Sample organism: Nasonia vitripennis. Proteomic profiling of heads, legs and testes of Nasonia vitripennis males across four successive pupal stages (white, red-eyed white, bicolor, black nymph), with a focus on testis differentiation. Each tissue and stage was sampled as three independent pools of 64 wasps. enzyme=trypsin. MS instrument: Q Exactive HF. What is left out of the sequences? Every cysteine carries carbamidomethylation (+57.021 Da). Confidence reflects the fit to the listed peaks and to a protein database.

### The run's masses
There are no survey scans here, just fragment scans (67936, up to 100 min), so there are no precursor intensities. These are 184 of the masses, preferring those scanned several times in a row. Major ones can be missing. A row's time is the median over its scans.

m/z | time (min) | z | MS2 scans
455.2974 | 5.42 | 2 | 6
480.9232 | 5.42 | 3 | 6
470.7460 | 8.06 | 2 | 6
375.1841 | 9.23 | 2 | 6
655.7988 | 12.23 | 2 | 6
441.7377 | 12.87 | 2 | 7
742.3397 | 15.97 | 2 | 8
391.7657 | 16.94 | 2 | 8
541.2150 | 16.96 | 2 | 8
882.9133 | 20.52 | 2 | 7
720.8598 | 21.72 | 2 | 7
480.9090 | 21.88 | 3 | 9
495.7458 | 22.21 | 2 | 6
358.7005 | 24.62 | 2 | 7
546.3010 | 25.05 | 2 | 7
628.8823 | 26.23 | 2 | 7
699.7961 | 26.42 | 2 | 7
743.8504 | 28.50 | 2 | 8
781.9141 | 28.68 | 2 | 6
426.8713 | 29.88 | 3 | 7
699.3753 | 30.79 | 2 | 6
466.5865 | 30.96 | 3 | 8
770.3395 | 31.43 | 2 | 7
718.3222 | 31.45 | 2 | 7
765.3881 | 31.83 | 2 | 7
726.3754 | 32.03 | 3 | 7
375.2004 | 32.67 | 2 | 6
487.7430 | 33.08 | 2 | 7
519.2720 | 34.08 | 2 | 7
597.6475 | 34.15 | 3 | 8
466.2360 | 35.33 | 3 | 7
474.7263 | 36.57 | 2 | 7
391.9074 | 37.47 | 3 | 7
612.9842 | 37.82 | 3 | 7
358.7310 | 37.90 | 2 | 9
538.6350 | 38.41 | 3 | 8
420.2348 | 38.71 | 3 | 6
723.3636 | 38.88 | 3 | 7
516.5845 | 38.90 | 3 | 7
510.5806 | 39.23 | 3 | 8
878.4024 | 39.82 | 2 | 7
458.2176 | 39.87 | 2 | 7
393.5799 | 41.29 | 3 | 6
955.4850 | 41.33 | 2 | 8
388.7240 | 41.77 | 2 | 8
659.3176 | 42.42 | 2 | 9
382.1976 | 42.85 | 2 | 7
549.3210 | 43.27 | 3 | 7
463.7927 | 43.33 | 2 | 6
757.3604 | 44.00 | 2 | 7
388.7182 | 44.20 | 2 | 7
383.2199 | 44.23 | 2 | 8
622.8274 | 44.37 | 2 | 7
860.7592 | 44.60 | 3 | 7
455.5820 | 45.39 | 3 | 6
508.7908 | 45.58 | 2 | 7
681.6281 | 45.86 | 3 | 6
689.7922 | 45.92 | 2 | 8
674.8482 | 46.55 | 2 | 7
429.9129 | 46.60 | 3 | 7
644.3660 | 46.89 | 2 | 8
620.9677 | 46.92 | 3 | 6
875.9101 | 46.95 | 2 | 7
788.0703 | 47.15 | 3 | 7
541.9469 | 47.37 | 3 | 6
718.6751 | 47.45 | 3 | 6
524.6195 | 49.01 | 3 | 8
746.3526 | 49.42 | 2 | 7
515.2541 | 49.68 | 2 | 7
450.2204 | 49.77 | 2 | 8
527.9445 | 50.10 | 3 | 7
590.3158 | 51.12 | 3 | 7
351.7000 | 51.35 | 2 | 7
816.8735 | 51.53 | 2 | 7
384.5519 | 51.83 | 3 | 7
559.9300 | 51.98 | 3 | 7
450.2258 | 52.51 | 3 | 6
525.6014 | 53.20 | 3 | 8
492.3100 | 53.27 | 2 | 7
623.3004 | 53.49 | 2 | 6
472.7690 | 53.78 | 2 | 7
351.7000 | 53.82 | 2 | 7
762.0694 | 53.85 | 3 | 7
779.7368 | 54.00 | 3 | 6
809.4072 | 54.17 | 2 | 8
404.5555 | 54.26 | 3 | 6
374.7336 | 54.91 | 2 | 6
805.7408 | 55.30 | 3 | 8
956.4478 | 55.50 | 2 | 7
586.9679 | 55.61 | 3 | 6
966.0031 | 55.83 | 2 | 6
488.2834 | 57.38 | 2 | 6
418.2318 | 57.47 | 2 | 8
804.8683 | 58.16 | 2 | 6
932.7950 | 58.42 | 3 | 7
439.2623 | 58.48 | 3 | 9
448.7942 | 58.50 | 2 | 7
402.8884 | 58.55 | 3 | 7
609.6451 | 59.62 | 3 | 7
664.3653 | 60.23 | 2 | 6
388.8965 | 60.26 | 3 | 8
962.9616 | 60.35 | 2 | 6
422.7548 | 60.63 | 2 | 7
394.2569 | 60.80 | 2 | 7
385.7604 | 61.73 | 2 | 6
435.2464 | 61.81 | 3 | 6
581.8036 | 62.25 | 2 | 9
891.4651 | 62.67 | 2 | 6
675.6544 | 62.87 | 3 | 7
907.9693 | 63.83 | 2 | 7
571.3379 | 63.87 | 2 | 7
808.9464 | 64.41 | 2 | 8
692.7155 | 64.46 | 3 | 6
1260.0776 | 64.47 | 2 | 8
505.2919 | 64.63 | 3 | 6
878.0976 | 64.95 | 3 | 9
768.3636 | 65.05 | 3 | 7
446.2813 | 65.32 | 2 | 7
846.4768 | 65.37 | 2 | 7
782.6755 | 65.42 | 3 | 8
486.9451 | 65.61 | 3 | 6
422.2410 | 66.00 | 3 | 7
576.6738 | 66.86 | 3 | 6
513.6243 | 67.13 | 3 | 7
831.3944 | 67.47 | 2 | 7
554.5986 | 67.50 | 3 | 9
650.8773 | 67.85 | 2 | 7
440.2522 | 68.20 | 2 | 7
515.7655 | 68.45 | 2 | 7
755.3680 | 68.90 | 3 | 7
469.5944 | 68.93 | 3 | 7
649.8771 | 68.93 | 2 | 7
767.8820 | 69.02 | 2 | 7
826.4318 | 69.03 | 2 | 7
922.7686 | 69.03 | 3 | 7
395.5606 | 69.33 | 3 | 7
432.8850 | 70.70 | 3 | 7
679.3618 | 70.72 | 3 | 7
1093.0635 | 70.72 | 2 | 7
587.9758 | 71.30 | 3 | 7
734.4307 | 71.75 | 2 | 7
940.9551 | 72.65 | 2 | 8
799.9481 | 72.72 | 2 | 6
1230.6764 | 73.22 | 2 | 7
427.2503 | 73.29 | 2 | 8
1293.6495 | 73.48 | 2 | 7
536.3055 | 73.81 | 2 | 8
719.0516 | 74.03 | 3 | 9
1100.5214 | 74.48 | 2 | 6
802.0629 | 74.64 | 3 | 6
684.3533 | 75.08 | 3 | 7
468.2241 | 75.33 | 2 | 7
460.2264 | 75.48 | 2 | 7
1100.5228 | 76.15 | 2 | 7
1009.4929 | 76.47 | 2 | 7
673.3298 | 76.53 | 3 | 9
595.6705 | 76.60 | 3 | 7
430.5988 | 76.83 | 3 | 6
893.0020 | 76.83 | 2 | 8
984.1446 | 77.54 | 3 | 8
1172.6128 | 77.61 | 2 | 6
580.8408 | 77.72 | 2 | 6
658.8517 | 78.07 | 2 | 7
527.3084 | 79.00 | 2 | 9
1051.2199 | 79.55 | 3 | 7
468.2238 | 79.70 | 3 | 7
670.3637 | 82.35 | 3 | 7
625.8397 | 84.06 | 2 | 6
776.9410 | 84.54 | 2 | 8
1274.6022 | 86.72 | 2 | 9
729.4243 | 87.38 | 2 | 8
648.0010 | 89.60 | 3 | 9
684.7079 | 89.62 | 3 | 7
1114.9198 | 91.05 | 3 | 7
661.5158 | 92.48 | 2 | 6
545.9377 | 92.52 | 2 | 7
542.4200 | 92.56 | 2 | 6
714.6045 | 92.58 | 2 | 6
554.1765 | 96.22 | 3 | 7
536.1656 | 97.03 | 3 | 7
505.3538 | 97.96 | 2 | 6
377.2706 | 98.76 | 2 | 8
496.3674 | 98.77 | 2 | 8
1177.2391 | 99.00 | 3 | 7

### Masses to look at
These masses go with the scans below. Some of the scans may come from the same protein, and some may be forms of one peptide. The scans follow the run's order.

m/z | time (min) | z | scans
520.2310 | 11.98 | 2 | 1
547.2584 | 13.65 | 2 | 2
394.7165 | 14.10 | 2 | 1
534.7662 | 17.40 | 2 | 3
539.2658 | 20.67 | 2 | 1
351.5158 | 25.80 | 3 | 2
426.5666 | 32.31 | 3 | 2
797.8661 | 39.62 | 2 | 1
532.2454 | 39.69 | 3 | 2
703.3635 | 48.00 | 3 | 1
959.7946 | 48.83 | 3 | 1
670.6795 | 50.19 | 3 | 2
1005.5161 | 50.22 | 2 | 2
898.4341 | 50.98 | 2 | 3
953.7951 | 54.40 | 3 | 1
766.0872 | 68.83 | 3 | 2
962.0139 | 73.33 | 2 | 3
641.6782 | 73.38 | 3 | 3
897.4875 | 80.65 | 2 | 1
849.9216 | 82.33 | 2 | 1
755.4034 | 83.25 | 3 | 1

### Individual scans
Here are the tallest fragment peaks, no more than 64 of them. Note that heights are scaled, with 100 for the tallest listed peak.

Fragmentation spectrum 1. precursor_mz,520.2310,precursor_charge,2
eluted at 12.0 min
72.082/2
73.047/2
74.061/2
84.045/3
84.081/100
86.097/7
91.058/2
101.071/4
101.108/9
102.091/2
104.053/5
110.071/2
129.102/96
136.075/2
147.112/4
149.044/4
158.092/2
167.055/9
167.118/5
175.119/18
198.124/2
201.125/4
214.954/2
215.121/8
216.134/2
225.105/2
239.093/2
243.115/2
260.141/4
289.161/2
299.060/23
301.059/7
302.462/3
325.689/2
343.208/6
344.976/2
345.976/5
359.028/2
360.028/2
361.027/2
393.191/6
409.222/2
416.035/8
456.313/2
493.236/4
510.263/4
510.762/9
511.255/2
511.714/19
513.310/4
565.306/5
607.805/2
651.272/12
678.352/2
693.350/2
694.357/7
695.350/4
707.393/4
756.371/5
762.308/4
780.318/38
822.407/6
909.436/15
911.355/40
Interpreted peaks: 84.081: immonium K-NH3, 911.355: y7, 780.318: y6, 511.714: precursor-NH3++, 175.119: y1, 651.272: y5, 101.108: a1, 393.191: y3, 104.053: immonium M, 762.308: y6-H2O, 260.141: b2, 84.045: immonium E-H2O, 158.092: y1-NH3, 243.115: b2-NH3
Candidate: KMEEEMSR, 98%
Protein: SHSP domain-containing protein (100118750, A0A7M7LVB7)

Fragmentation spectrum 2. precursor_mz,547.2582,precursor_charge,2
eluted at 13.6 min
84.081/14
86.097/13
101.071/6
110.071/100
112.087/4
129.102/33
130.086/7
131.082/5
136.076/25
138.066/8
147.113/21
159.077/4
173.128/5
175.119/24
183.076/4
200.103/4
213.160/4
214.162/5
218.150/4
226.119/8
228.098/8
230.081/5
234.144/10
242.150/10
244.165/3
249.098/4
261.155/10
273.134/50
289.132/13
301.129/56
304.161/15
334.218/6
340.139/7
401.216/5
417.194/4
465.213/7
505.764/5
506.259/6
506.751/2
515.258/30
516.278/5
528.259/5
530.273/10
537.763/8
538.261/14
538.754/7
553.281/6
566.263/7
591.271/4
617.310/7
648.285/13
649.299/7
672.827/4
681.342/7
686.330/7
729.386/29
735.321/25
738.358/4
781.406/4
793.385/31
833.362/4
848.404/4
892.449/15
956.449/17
Interpreted peaks: 110.071: immonium H, 301.129: b2, 273.134: a2, 129.102: y1-H2O, 793.385: y8, 515.258: precursor-CH4SO++, 729.386: y8-CH4SO, 136.076: immonium Y, 147.113: y1, 956.449: y9, 892.449: y9-CH4SO, 84.081: immonium K-NH3, 538.261: precursor-H2O++, 86.097: immonium L/I, 261.155: y2, 130.086: y1-NH3, 465.213: y4, 340.139: b3-H2O, 686.330: b7, 566.263: y5, 528.259: b5, 131.082: int. TG-CO, 401.216: y4-CH4SO, 159.077: int. TG, 833.362: b8
Candidate: HYGGLTGM[Oxidation]NK, 99%
Protein: Phosphoglycerate mutase (A0A7M7G4Q8)

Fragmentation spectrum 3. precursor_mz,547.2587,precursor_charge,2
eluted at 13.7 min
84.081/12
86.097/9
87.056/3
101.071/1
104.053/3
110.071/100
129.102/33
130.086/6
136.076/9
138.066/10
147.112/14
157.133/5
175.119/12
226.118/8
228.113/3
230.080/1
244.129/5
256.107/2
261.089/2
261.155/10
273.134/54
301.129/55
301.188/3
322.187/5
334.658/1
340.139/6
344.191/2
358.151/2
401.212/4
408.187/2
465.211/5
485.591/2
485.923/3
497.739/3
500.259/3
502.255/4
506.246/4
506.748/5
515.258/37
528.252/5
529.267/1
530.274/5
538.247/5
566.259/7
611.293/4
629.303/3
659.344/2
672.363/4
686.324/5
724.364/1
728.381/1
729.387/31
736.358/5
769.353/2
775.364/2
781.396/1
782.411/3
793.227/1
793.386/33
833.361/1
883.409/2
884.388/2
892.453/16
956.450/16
The same precursor as scan 2 and at about the same time. The peaks in common include that scan's b7, b8, y1, y2, y4, y5, y8 and y9.
Interpreted peaks: 110.071: immonium H, 301.129: b2, 273.134: a2, 515.258: precursor-CH4SO++, 793.386: y8, 129.102: y1-H2O, 729.387: y8-CH4SO, 892.453: y9-CH4SO, 956.450: y9, 147.112: y1, 84.081: immonium K-NH3, 261.155: y2, 136.076: immonium Y, 86.097: immonium L/I, 566.259: y5, 130.086: y1-NH3, 340.139: b3-H2O, 528.252: b5, 538.247: precursor-H2O++, 465.211: y4, 736.358: y7, 686.324: b7, 244.129: y2-NH3, 672.363: y7-CH4SO, 401.212: y4-CH4SO, 611.293: b6-H2O, 500.259: a5, 104.053: immonium M, 87.056: immonium N, 629.303: b6, 358.151: b3, 344.191: y3-CH4SO, 883.409: b9-CH4SO, 408.187: y3, 334.658: b7-H2O++, 833.361: b8
Candidate: HYGGLTGM[Oxidation]NK, 99%
Protein: Phosphoglycerate mutase (A0A7M7G4Q8)

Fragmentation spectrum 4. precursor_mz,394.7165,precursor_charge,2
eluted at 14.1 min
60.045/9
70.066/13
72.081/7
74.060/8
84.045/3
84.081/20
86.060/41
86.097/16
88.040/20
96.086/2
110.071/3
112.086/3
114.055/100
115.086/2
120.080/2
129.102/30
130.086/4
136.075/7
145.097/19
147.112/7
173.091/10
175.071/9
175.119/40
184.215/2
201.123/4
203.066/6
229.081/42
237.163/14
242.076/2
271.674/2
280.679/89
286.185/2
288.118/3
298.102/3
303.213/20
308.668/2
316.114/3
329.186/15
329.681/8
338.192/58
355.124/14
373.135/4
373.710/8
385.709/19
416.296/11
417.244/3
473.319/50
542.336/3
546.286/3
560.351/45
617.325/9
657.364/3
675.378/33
Interpreted peaks: 114.055: b1, 280.679: y5++, 338.192: y6++, 473.319: y4, 560.351: y5, 229.081: b2, 86.060: a1, 175.119: y1, 675.378: y6, 303.213: y2, 88.040: immonium D, 84.081: immonium K-NH3, 385.709: precursor-H2O++, 86.097: immonium L/I, 329.186: y6-H2O++, 237.163: y4++, 355.124: b4-H2O, 416.296: y3, 175.071: int. DS-CO, 60.045: immonium S, 329.681: y6-NH3++, 203.066: int. DS, 373.135: b4, 288.118: a3, 657.364: y6-H2O, 298.102: b3-H2O, 316.114: b3, 112.086: immonium R-NH3, 542.336: y5-H2O, 271.674: y5-H2O++, 286.185: y2-NH3
Candidate: [Acetyl]-ADSGIKR, 99%
Protein: SHSP domain-containing protein (100118750, A0A7M7LVB7)

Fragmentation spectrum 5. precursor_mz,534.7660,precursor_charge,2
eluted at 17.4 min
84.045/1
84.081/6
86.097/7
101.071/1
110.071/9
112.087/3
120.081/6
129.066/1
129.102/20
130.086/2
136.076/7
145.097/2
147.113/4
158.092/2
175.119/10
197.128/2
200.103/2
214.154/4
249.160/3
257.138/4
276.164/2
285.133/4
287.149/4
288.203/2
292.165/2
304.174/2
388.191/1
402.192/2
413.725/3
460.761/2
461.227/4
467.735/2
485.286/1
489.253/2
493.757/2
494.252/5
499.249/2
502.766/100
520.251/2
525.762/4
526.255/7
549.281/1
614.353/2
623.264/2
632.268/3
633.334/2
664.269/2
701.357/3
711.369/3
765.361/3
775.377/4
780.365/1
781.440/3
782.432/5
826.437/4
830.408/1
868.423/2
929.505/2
Interpreted peaks: 502.766: precursor-CH4SO++, 175.119: y1, 526.255: precursor-NH3++, 86.097: immonium L/I, 120.081: immonium F, 525.762: precursor-H2O++, 287.149: b2-NH3, 461.227: y7++, 701.357: y6-CH4SO, 765.361: y6, 112.087: immonium R-NH3, 520.251: b4, 304.174: b2, 158.092: y1-NH3, 633.334: b5, 549.281: y4, 780.365: b6, 830.408: b7-CH4SO, 84.045: immonium E-H2O
Candidate: FRSELM[Oxidation]NR, 99%
Protein: SHSP domain-containing protein (100118750, A0A7M7LVB7)

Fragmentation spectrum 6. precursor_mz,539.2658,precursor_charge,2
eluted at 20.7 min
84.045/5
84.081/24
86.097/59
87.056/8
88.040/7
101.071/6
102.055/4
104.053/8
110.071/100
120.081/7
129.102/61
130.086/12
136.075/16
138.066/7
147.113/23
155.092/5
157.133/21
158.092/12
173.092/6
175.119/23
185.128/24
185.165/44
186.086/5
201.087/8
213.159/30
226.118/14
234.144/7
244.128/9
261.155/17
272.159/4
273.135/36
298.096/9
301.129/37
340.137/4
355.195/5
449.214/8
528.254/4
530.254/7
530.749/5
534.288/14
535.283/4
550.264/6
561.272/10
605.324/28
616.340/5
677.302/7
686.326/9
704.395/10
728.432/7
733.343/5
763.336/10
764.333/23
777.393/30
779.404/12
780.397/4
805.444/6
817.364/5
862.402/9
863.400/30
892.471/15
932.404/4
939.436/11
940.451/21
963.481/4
Relative to scan 2, this peptide measures about 15.98 Da lighter. Shared peaks include that scan's b2, b5, b7, y1 and y2. Shifted by that mass: scan 2's b8 to 817.364, y8 to 777.393, y9 to 940.451.
Interpreted peaks: 110.071: immonium H, 129.102: y1-H2O, 86.097: immonium L/I, 301.129: b2, 273.135: a2, 777.393: y8, 84.081: immonium K-NH3, 147.113: y1, 940.451: y9, 261.155: y2, 136.075: immonium Y, 130.086: y1-NH3, 686.326: b7, 244.128: y2-NH3, 104.053: immonium M, 449.214: y4, 87.056: immonium N, 530.254: precursor-H2O++, 550.264: y5, 817.364: b8, 530.749: precursor-NH3++, 340.137: b3-H2O, 528.254: b5
Candidate: HYGGLTGMNK, 90%
Protein: Phosphoglycerate mutase (A0A7M7G4Q8)
Probable second peptide in the scan: LASTVAGSGVSK (2+, m/z 538.80): 185.128: b2, 234.144: y2, 272.159: b3, 534.288: y6, 605.324: y7, 704.395: y8, 805.444: y9, 892.471: y10

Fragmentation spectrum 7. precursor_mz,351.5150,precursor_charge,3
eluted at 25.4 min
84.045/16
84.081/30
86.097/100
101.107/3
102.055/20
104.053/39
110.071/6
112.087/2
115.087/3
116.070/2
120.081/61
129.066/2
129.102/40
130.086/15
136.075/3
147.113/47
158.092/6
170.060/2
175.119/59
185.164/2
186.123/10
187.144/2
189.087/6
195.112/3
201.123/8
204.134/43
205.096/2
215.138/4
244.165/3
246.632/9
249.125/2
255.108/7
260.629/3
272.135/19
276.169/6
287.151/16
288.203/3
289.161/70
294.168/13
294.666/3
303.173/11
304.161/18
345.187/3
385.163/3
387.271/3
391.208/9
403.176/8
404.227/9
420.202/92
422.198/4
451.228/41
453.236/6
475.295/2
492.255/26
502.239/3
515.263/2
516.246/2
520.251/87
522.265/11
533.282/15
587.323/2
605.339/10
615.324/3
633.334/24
Relative to scan 5, the neutral mass is about 15.99 Da lighter. Shared peaks include scan 5's b4, b5 and y1. Shifted by that mass, divided by the ion's charge: that scan's y4 to 533.282, y7++ to 453.236.
Interpreted peaks: 86.097: immonium L/I, 420.202: y3, 520.251: b4, 289.161: y2, 120.081: immonium F, 175.119: y1, 104.053: immonium M, 492.255: a4, 633.334: b5, 102.055: immonium E, 272.135: y2-NH3, 84.045: immonium E-H2O, 287.151: b2-NH3, 533.282: y4, 605.339: a5, 391.208: b3, 403.176: y3-NH3, 158.092: y1-NH3, 453.236: y7++, 260.629: b4++, 615.324: b5-H2O, 502.239: b4-H2O, 112.087: immonium R-NH3
Candidate: FRSELMNR, 99%
Protein: SHSP domain-containing protein (100118750, A0A7M7LVB7)

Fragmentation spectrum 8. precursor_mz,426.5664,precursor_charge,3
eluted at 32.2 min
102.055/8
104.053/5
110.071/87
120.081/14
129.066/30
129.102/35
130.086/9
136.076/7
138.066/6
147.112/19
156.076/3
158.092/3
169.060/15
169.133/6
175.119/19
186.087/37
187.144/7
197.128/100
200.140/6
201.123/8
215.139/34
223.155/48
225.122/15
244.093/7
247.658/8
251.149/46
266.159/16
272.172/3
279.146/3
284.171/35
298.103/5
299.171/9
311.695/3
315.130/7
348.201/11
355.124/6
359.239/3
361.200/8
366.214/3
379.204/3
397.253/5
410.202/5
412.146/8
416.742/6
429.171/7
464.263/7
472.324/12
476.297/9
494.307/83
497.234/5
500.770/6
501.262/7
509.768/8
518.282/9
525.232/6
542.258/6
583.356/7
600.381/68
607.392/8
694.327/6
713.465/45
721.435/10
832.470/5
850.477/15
Interpreted peaks: 110.071: immonium H, 494.307: y4, 284.171: y2, 129.102: y1-H2O, 215.139: a2, 147.112: y1, 266.159: y2-H2O, 850.477: y7, 225.122: b2-H2O, 348.201: int. PIH, 721.435: y6, 130.086: y1-NH3, 299.171: int. IGQ, 518.282: y9++, 476.297: y4-H2O, 247.658: y4++, 607.392: y5, 102.055: a1, 509.768: y9-NH3++, 429.171: int. GQEN, 315.130: int. GQE, 410.202: b4-H2O, 832.470: y7-H2O, 397.253: y3
Candidate: EIGQENIPIHK, 99%
Protein: Phosphoglycerate mutase (A0A7M7G4Q8)

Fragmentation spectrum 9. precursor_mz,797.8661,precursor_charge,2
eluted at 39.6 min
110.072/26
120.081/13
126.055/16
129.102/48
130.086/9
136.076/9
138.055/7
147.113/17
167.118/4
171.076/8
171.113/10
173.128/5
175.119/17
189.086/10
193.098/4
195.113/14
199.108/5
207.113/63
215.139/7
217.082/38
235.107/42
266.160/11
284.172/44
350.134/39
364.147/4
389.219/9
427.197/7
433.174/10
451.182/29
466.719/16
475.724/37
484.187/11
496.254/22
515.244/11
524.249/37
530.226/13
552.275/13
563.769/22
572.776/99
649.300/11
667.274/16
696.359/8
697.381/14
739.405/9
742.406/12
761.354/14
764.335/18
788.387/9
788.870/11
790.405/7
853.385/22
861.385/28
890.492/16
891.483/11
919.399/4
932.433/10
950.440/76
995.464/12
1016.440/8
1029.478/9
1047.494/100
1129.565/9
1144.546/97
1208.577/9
Interpreted peaks: 1047.494: y9, 572.776: y10++, 1144.546: y10, 950.440: y8, 207.113: a2, 129.102: y1-H2O, 284.172: y2, 235.107: b2, 350.134: b3, 217.082: int. DT, 475.724: y8++, 524.249: y9++, 451.182: b4, 110.072: immonium H, 496.254: y4, 853.385: y7, 563.769: y10-H2O++, 147.113: y1, 466.719: y8-H2O++, 667.274: int. PPMEPD, 195.113: int. PP, 530.226: b5-H2O, 120.081: immonium F, 649.300: int. PPPPME, 266.160: y2-H2O, 515.244: y9-H2O++, 433.174: b4-H2O, 932.433: y8-H2O, 189.086: int. DT-CO, 171.113: int. TP-CO, 389.219: int. PPPP, 1029.478: y9-H2O, 130.086: y1-NH3, 427.197: y7++, 199.108: int. TP, 364.147: int. FDT, 167.118: int. PP-CO
Candidate: SFDTPPPPMEPDHK, 99%
Protein: Phosphoglycerate mutase (A0A7M7G4Q8)

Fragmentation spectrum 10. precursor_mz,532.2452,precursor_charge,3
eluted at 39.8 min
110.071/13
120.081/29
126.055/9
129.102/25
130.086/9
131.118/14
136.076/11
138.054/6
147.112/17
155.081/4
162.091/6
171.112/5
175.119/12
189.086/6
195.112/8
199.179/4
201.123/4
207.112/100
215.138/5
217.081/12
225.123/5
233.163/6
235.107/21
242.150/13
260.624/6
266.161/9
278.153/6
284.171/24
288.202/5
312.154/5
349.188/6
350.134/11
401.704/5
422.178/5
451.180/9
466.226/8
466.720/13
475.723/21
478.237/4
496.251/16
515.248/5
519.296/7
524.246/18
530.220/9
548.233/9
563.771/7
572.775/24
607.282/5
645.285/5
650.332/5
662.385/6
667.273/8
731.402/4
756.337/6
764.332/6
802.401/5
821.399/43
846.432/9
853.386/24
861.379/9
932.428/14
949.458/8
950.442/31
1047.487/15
Same neutral mass as scan 9, in a different charge state and at about the same time. The peaks in common include scan 9's y2, y4, y7, y8, y8++, y9, y9++ and y10++.
Interpreted peaks: 207.112: a2, 950.442: y8, 120.081: immonium F, 129.102: y1-H2O, 284.171: y2, 853.386: y7, 572.775: y10++, 235.107: b2, 475.723: y8++, 524.246: y9++, 147.112: y1, 496.251: y4, 1047.487: y9, 932.428: y8-H2O, 466.720: y8-H2O++, 110.071: immonium H, 217.081: int. DT, 350.134: b3, 451.180: b4, 530.220: b5-H2O, 266.161: y2-H2O, 548.233: b5, 130.086: y1-NH3, 667.273: int. PPMEPD, 195.112: int. PP, 563.771: y10-H2O++, 756.337: y6, 189.086: int. DT-CO, 645.285: b6, 515.248: y9-H2O++, 607.282: y5-H2O, 478.237: y4-H2O
Candidate: SFDTPPPPMEPDHK, 99%
Protein: Phosphoglycerate mutase (A0A7M7G4Q8)

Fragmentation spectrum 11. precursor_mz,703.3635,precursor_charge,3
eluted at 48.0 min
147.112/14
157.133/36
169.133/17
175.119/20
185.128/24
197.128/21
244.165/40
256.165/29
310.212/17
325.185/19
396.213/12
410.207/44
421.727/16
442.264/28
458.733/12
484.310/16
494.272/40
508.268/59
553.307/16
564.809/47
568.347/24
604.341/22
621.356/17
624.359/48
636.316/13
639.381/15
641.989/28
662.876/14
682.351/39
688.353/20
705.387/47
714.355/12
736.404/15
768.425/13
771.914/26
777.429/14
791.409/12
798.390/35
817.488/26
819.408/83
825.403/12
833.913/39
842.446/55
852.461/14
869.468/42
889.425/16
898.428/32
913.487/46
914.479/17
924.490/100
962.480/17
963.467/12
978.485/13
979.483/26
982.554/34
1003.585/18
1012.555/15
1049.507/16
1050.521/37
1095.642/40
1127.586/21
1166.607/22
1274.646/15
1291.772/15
Interpreted peaks: 842.446: y7, 705.387: y6, 913.487: y8, 833.913: y15++, 157.133: a2, 798.390: y14++, 898.428: y16++, 641.989: y17+++, 442.264: b4, 185.128: b2, 604.341: y5, 1127.586: y10, 175.119: y1, 688.353: y12++, 962.480: y17++, 889.425: y16-H2O++, 421.727: y7++, 1012.555: y9, 1274.646: y11, 825.403: y15-NH3++
Candidate: ALKEAGYTFDVAHTSQLTR, 99%
Protein: Phosphoglycerate mutase (A0A7M7G4Q8)

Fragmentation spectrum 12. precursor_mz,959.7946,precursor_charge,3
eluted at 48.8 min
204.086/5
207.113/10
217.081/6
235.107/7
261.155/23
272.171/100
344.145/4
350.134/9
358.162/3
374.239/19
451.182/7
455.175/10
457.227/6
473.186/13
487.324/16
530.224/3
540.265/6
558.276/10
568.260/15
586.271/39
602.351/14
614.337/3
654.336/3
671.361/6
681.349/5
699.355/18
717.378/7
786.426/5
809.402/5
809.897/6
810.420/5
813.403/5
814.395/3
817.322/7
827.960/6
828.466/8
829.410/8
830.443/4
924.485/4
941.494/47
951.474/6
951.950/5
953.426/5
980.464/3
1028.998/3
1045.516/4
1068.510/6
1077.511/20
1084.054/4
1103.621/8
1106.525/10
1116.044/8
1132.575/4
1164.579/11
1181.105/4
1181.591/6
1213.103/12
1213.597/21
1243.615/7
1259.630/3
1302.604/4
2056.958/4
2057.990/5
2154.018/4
Interpreted peaks: 272.171: y2, 1213.597: y20++ isotope, 1213.103: y20++, 1164.579: y19++, 207.113: a2, 350.134: b3, 1116.044: y18++, 235.107: b2, 451.182: b4, 1132.575: y19-CH4SO++, 1302.604: b22++, 530.224: b5-H2O
Candidate: SFDTPPPPM[Oxidation]EPDHKYYETIVKDPR via the M+2 peak, 85%
Protein: Phosphoglycerate mutase (A0A7M7G4Q8)

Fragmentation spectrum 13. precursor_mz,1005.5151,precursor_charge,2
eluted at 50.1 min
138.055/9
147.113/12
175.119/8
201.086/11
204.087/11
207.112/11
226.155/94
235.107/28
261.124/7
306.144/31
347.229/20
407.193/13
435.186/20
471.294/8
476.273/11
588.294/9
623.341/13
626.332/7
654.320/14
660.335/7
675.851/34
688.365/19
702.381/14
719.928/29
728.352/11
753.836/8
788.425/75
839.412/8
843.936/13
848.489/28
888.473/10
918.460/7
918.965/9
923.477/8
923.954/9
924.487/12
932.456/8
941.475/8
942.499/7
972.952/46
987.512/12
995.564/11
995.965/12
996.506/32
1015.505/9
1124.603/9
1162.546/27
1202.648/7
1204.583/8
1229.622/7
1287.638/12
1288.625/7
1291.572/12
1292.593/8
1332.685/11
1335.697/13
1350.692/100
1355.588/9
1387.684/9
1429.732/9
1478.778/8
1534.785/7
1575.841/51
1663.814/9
Interpreted peaks: 1350.692: y11, 226.155: int. PK, 788.425: y13++, 1575.841: y13, 675.851: y11++, 996.506: precursor-H2O++, 306.144: b3, 235.107: b2, 848.489: y7, 1162.546: b10, 435.186: b4, 347.229: y3, 702.381: int. PKFESL, 407.193: a4, 623.341: y5, 843.936: y14-H2O++, 147.113: y1, 995.564: y8, 207.112: a2, 1332.685: y11-H2O, 201.086: int. AE, 476.273: y4, 888.473: y15++, 1387.684: b12, 923.954: b16-NH3++, 1663.814: b14, 1124.603: y9, 1478.778: y12, 932.456: b16++, 660.335: b6
Candidate: YAAEPKPEEFPKFESLK, 99%
Protein: Phosphoglycerate mutase (A0A7M7G4Q8)

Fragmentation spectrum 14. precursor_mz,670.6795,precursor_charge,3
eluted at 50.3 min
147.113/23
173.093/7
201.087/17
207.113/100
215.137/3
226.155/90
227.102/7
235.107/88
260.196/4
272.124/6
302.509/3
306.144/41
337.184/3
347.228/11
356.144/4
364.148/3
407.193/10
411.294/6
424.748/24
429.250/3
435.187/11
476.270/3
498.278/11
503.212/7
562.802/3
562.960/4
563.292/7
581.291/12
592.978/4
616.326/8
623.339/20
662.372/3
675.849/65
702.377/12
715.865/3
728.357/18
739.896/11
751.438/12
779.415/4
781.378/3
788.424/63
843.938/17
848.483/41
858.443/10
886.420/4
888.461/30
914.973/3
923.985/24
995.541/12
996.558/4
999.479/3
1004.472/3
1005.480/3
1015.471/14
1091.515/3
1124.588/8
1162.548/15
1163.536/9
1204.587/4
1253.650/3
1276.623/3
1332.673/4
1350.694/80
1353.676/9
Same neutral mass as scan 13, in a different charge state and at about the same time. Shared peaks include that scan's y4, y5, y7, y9, y11, y11++, y13++ and y15++.
Interpreted peaks: 207.113: a2, 226.155: int. PK, 235.107: b2, 1350.694: y11, 675.849: y11++, 788.424: y13++, 848.483: y7, 306.144: b3, 888.461: y15++, 424.748: y7++, 923.985: y16++, 147.113: y1, 623.339: y5, 728.357: int. PKPEEF, 843.938: y14-H2O++, 201.087: int. AE, 1162.548: b10, 1015.471: b9, 751.438: y6, 581.291: int. PKPEE, 702.377: int. PKFESL, 347.228: y3, 739.896: y12++, 498.278: y8++, 435.187: b4, 407.193: a4, 1124.588: y9, 616.326: y16+++, 503.212: int. PEEF, 173.093: int. AE-CO, 227.102: int. EP, 272.124: int. AAE, 1332.673: y11-H2O, 356.144: int. PEE, 779.415: y13-H2O++, 260.196: y2, 886.420: b8, 364.148: int. FES, 914.973: y16-H2O++, 562.802: y9++, 476.270: y4, 1253.650: y10
Candidate: YAAEPKPEEFPKFESLK, 99%
Protein: Phosphoglycerate mutase (A0A7M7G4Q8)

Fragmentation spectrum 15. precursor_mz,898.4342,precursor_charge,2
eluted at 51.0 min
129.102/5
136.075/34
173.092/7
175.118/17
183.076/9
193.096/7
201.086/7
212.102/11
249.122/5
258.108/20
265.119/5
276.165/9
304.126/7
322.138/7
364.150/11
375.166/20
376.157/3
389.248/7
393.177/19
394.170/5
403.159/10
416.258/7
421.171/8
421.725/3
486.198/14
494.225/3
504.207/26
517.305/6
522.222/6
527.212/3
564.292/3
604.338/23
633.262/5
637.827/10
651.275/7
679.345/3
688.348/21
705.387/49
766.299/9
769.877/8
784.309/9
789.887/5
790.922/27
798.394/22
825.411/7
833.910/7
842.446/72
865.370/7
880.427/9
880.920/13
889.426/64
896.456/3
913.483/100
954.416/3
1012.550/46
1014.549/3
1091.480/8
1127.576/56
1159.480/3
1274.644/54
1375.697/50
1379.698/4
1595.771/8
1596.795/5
Compared with scan 11, this peptide measures about 312.21 Da lighter. Recurring here: that scan's y7, y8, y9, y10, y11, y12++, y14++ and y15++.
Interpreted peaks: 913.483: y8, 842.446: y7, 889.426: precursor-H2O++, 1127.576: y10, 1274.644: y11, 1375.697: y12, 705.387: y6, 1012.550: y9, 136.075: immonium Y, 504.207: b5-H2O, 604.338: y5, 798.394: y14++, 688.348: y12++, 258.108: b3, 393.177: a4, 175.118: y1, 364.150: int. TFD, 403.159: b4-H2O, 637.827: y11++, 784.309: b7, 183.076: b2-H2O, 766.299: b7-H2O, 276.165: y2, 421.171: b4, 1595.771: y14, 1091.480: b10, 769.877: y13++, 322.138: int. GYT, 833.910: y15++, 389.248: y3, 865.370: b8-H2O, 825.411: y7-NH3, 304.126: int. GYT-H2O, 201.086: b2, 173.092: a2, 651.275: b6-H2O, 522.222: b5, 517.305: y4, 265.119: int. YT, 789.887: y14-NH3++, 249.122: int. TF, 527.212: int. YTFD, 564.292: y10++, 954.416: b9, 679.345: y12-H2O++, 494.225: a5, 896.456: y8-NH3
Candidate: EAGYTFDVAHTSQLTR, 99%
Protein: Phosphoglycerate mutase (A0A7M7G4Q8)

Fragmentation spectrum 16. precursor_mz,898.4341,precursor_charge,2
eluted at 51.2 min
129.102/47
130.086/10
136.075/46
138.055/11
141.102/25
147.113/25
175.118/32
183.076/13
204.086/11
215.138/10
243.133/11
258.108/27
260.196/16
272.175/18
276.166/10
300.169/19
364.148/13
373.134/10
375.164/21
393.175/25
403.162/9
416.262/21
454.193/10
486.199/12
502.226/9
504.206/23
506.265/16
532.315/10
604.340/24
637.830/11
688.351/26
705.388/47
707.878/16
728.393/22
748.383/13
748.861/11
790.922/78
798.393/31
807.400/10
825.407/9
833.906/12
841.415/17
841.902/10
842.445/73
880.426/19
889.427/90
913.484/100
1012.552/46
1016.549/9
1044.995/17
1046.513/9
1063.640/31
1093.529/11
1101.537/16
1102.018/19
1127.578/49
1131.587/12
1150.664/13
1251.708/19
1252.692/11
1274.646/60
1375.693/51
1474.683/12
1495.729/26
The same precursor as scan 15 and at about the same time. Shared peaks include that scan's y9, y10, y11, y11++, y12, y12++, y14++ and y15++.
Interpreted peaks: 913.484: y8, 889.427: precursor-H2O++, 842.445: y7, 1274.646: y11, 1375.693: y12, 1127.578: y10, 705.388: y6, 136.075: immonium Y, 1012.552: y9, 175.118: y1, 798.393: y14++, 258.108: b3, 688.351: y12++, 393.175: int. AGYT, 604.340: y5, 504.206: b5-H2O, 183.076: b2-H2O, 364.148: int. TFD, 833.906: y15++, 637.830: y11++, 215.138: int. LT, 276.166: y2, 403.162: b4-H2O
Candidate: EAGYTFDVAHTSQLTR, 99%
Protein: Phosphoglycerate mutase (A0A7M7G4Q8)

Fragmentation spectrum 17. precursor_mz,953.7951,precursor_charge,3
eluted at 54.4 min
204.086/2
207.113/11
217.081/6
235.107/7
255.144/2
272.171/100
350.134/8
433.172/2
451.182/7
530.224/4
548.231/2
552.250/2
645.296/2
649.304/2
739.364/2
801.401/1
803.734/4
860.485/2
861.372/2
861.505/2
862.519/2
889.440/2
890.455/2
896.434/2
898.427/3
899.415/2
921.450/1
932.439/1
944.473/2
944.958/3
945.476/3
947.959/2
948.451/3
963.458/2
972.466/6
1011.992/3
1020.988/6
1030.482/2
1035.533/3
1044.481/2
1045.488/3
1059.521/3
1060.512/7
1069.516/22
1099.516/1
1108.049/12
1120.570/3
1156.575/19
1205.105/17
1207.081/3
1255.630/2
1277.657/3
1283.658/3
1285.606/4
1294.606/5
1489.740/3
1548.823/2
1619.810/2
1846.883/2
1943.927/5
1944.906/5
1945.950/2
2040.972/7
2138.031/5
Relative to scan 9, this peptide measures about 1264.65 Da heavier. Recurring here: scan 9's b2, b3 and b4. Moved by the same mass, divided by the ion's charge: scan 9's y2 to 1548.823 (y12 here), y7++ to 1059.521 (y17++ here), y8++ to 1108.049 (y18++ here), y9++ to 1156.575 (y19++ here), y10++ to 1205.105 (y20++ here).
Interpreted peaks: 272.171: y2, 1156.575: y19++, 1205.105: y20++, 1108.049: y18++, 207.113: a2, 350.134: b3, 451.182: b4, 235.107: b2, 217.081: int. DT, 1294.606: b22++, 530.224: b5-H2O, 1285.606: b22-H2O++, 1283.658: y10, 945.476: y15++, 1059.521: y17++, 1548.823: y12, 433.172: b4-H2O, 548.231: b5, 649.304: int. PPPPME, 861.372: b15-H2O++, 645.296: b6, 1255.630: y21++, 255.144: y2-NH3, 552.250: int. PPPME, 1099.516: y18-NH3++
Candidate: SFDTPPPPMEPDHKYYETIVKDPR, 90%
Protein: Phosphoglycerate mutase (A0A7M7G4Q8)

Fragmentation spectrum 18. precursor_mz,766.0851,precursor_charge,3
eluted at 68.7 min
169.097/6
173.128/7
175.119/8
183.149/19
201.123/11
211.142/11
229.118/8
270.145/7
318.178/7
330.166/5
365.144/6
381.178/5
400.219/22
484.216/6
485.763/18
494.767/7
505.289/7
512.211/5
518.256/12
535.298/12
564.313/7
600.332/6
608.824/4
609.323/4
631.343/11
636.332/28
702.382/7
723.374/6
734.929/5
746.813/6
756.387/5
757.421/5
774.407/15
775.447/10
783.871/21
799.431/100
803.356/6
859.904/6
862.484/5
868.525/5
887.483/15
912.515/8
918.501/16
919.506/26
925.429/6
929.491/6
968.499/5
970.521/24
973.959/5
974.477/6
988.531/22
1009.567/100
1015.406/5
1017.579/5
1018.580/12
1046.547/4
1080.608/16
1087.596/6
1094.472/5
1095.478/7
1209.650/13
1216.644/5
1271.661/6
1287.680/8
Interpreted peaks: 799.431: y8, 1009.567: y10, 970.521: b10-H2O, 400.219: y8++, 988.531: b10, 485.763: b10-H2O++, 918.501: b19++, 1080.608: y11, 774.407: b8, 887.483: b9, 1209.650: y12, 518.256: y5, 535.298: b11-H2O++, 201.123: int. SL, 631.343: y6, 912.515: y9, 229.118: int. VE, 1287.680: b13, 173.128: int. SL-CO, 702.382: y7, 494.767: b10++, 505.289: y10++, 270.145: b3-H2O, 169.097: int. AP, 1087.596: b11, 330.166: int. TVE, 1216.644: b12, 756.387: b8-H2O, 609.323: b12++ isotope, 608.824: b12++
Candidate: SSLSKDGVLTVEAPLPALGQGEK, 99%
Protein: SHSP domain-containing protein (100118750, A0A7M7LVB7)

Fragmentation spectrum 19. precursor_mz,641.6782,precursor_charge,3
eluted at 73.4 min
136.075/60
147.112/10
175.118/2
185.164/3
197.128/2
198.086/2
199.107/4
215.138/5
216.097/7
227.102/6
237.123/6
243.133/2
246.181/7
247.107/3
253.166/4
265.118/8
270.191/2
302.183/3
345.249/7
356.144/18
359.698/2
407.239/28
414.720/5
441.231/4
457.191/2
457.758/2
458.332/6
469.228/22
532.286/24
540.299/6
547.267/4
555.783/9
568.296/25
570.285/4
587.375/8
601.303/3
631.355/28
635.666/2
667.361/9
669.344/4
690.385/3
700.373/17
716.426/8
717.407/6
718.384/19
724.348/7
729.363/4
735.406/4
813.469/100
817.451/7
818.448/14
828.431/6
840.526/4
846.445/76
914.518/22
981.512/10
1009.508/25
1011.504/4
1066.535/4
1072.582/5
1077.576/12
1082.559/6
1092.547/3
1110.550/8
Interpreted peaks: 813.469: y7, 846.445: b7, 136.075: immonium Y, 407.239: y7++, 631.355: b5, 1009.508: b8, 568.296: int. PEEIV, 532.286: b4, 469.228: int. PEEI, 914.518: y8, 718.384: b6, 356.144: int. PEE, 700.373: b6-H2O, 818.448: a7, 1077.576: y9, 147.112: y1, 981.512: a8, 667.361: int. PEEIVV, 555.783: b9++, 265.118: int. YT, 1110.550: b9, 587.375: y5, 216.097: int. SQ, 345.249: y3, 246.181: y2, 724.348: b12-H2O++, 227.102: int. PE, 458.332: y4, 1082.559: a9, 828.431: b7-H2O, 237.123: int. YT-CO, 215.138: int. EI-CO, 414.720: b7-H2O++, 199.107: int. TP, 547.267: b9-NH3++, 253.166: b2-NH3, 1092.547: b9-H2O, 247.107: int. YT-H2O, 198.086: int. SQ-H2O, 243.133: int. EI, 359.698: b6++, 457.758: y8++, 270.191: b2, 457.191: int. TPEE
Candidate: LRFDVSQYTPEEIVVK, 99%
Protein: SHSP domain-containing protein (100118750, A0A7M7LVB7)

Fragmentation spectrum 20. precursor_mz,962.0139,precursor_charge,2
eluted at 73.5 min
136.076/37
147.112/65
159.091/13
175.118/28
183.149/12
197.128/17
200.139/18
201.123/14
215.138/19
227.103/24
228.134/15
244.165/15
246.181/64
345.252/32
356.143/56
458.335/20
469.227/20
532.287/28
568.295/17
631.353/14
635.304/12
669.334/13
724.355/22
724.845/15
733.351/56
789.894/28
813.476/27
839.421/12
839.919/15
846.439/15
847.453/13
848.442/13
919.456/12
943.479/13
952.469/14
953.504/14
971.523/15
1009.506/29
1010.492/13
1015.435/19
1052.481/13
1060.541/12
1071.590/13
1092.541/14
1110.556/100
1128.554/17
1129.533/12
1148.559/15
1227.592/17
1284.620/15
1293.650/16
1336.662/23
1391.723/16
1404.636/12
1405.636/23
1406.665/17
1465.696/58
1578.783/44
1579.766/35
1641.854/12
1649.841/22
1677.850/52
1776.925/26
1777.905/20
Same neutral mass as scan 19, at another charge and at about the same time. Shared peaks include scan 19's b7, b8, b9, y1, y2, y3, y4 and y7.
Interpreted peaks: 1110.556: b9, 147.112: y1, 246.181: y2, 1465.696: b12, 356.143: int. PEE, 733.351: b12++, 1677.850: b14, 1578.783: b13, 136.076: immonium Y, 345.252: y3, 1009.506: b8, 532.287: b4, 789.894: b13++, 813.476: y7, 1776.925: b15, 227.103: int. PE, 1336.662: b11, 1649.841: a14, 724.355: b12-H2O++, 469.227: int. PEEI, 458.335: y4, 568.295: int. PEEIV, 1391.723: y12, 839.919: b14++ isotope, 724.845: b12-NH3++, 846.439: b7, 953.504: precursor-NH3++, 1092.541: b9-H2O, 631.353: b5, 1060.541: y9-NH3, 839.421: b14++
Candidate: LRFDVSQYTPEEIVVK, 99%
Protein: SHSP domain-containing protein (100118750, A0A7M7LVB7)

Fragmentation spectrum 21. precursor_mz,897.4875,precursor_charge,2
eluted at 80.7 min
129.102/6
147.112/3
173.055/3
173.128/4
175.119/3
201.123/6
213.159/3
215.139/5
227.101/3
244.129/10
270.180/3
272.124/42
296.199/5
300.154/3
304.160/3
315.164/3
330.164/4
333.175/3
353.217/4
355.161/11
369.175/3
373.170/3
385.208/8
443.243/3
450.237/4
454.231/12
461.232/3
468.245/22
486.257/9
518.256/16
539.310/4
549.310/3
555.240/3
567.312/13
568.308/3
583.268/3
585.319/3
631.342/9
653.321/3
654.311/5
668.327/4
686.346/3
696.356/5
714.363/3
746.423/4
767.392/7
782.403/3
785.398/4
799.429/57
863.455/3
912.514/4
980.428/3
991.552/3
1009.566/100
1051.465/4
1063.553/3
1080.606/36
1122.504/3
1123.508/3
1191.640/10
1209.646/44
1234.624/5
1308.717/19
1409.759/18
Relative to scan 18, the neutral mass is about 502.27 Da lighter. The peaks in common include scan 18's y5, y6, y8, y9, y10, y11 and y12. Moved by the same mass: scan 18's b9 to 385.208 (b4 here), b10 to 486.257 (b5 here), b11 to 585.319 (b6 here), b12 to 714.363 (b7 here), b13 to 785.398 (b8 here).
Interpreted peaks: 1009.566: y10, 799.429: y8, 1209.646: y12, 272.124: b3, 1080.606: y11, 468.245: b5-H2O, 1308.717: y13, 1409.759: y14, 518.256: y5, 567.312: b6-H2O, 244.129: a3, 1191.640: y12-H2O, 486.257: b5, 631.342: y6, 385.208: b4, 767.392: b8-H2O, 129.102: y1-H2O, 201.123: int. TV, 696.356: b7-H2O, 215.139: int. LT, 173.128: int. TV-CO, 912.514: y9, 330.164: int. TVE, 785.398: b8, 315.164: y3-H2O, 461.232: y4, 585.319: b6, 173.055: b2, 333.175: y3, 300.154: int. VEA, 714.363: b7, 991.552: y10-H2O, 147.112: y1, 782.403: y8-NH3, 213.159: int. VL, 270.180: int. GVL
Candidate: DGVLTVEAPLPALGQGEK, 99%
Protein: SHSP domain-containing protein (100118750, A0A7M7LVB7)

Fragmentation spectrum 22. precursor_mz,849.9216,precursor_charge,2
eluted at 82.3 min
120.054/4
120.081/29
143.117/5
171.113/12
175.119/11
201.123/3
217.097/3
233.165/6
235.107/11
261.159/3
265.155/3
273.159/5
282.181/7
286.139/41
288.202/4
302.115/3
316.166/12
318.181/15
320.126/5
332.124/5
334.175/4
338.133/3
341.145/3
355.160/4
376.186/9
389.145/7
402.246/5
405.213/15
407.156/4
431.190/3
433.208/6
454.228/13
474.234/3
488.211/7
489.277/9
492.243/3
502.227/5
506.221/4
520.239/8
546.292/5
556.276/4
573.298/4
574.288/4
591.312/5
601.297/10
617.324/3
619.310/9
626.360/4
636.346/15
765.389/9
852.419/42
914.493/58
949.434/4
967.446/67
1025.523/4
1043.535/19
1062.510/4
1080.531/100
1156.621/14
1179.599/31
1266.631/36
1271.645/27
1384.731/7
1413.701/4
Interpreted peaks: 1080.531: y9, 967.446: y8, 852.419: y7, 286.139: b3, 1266.631: y11, 1179.599: y10, 120.081: immonium F, 405.213: a4, 636.346: y5, 316.166: int. FSV-H2O, 171.113: b2, 175.119: y1, 235.107: int. FS, 601.297: b6-H2O, 489.277: y4, 765.389: y6, 619.310: b6, 520.239: b5, 433.208: b4, 402.246: y3, 320.126: int. GDF, 143.117: a2, 502.227: b5-H2O, 591.312: a6, 1413.701: y12, 1062.510: y9-H2O, 288.202: y2, 949.434: y8-H2O, 407.156: int. GDFS, 334.175: int. FSV, 217.097: int. FS-H2O, 492.243: a5
Candidate: LGDFSVIDSEFSNIR, 99%
Protein: SHSP domain-containing protein (100118750, A0A7M7LVB7)

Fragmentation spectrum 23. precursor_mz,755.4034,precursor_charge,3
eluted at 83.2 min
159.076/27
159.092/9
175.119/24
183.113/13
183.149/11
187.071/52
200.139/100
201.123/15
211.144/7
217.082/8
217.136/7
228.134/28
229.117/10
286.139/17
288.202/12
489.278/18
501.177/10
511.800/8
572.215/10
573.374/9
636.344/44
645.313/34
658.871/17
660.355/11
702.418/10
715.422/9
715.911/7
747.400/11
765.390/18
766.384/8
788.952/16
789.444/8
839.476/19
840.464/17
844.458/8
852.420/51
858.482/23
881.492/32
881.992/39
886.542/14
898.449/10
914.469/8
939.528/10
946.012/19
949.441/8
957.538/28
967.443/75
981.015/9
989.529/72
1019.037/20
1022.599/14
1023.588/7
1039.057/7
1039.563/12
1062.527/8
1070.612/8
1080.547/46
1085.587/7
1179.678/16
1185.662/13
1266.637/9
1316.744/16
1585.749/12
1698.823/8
Against scan 22, this peptide measures about 565.36 Da heavier. Recurring here: that scan's y1, y2, y4, y5, y6, y7, y8 and y11. Shifted by that mass: scan 22's b5 to 1085.587 (b10 here).
Interpreted peaks: 200.139: a2, 967.443: y8, 852.420: y7, 636.344: y5, 228.134: b2, 175.119: y1, 1019.037: y18++, 765.390: y6, 489.278: y4, 286.139: int. LGD, 288.202: y2, 1585.749: y14, 1266.637: y11, 1698.823: y15, 949.441: y8-H2O, 1062.527: y9-H2O, 1085.587: b10
Candidate: NIPIKLGDFSVIDSEFSNIR, 99%
Protein: SHSP domain-containing protein (100118750, A0A7M7LVB7)

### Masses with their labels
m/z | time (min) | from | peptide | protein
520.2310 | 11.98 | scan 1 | KMEEEMSR | SHSP domain-containing protein (A0A7M7LVB7)
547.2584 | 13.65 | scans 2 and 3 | HYGGLTGM[Oxidation]NK | Phosphoglycerate mutase (A0A7M7G4Q8)
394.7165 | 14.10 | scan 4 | [Acetyl]-ADSGIKR | SHSP domain-containing protein (A0A7M7LVB7)
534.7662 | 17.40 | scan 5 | FRSELM[Oxidation]NR | SHSP domain-containing protein (A0A7M7LVB7)
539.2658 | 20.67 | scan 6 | HYGGLTGMNK | Phosphoglycerate mutase (A0A7M7G4Q8)
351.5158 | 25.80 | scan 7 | FRSELMNR | SHSP domain-containing protein (A0A7M7LVB7)
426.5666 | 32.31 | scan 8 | EIGQENIPIHK | Phosphoglycerate mutase (A0A7M7G4Q8)
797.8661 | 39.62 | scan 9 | SFDTPPPPMEPDHK | Phosphoglycerate mutase (A0A7M7G4Q8)
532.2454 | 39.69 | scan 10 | SFDTPPPPMEPDHK | Phosphoglycerate mutase (A0A7M7G4Q8)
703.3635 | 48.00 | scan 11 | ALKEAGYTFDVAHTSQLTR | Phosphoglycerate mutase (A0A7M7G4Q8)
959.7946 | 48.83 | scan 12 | SFDTPPPPM[Oxidation]EPDHKYYETIVKDPR via the M+2 peak | Phosphoglycerate mutase (A0A7M7G4Q8)
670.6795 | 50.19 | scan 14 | YAAEPKPEEFPKFESLK | Phosphoglycerate mutase (A0A7M7G4Q8)
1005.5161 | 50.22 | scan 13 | YAAEPKPEEFPKFESLK | Phosphoglycerate mutase (A0A7M7G4Q8)
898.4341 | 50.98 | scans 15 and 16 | EAGYTFDVAHTSQLTR | Phosphoglycerate mutase (A0A7M7G4Q8)
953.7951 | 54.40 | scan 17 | SFDTPPPPMEPDHKYYETIVKDPR | Phosphoglycerate mutase (A0A7M7G4Q8)
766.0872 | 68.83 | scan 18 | SSLSKDGVLTVEAPLPALGQGEK | SHSP domain-containing protein (A0A7M7LVB7)
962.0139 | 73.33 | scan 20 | LRFDVSQYTPEEIVVK | SHSP domain-containing protein (A0A7M7LVB7)
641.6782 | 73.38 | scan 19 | LRFDVSQYTPEEIVVK | SHSP domain-containing protein (A0A7M7LVB7)
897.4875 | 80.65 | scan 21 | DGVLTVEAPLPALGQGEK | SHSP domain-containing protein (A0A7M7LVB7)
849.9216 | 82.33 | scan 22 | LGDFSVIDSEFSNIR | SHSP domain-containing protein (A0A7M7LVB7)
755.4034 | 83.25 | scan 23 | NIPIKLGDFSVIDSEFSNIR | SHSP domain-containing protein (A0A7M7LVB7)

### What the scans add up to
- Scans 1, 4, 5, 7, 18, 19, 20, 21, 22 and 23: 8 peptides of SHSP domain-containing protein (100118750, A0A7M7LVB7). These scans cover residues 2-28, 37-52, 144-159 and 201-223 of its 230 residues.
- Scans 2, 3, 6, 8, 9, 10, 11, 12, 13, 14, 15, 16 and 17: 7 peptides of Phosphoglycerate mutase (A0A7M7G4Q8). These scans cover residues 44-62, 73-83, 91-100 and 118-158 of its 254 residues.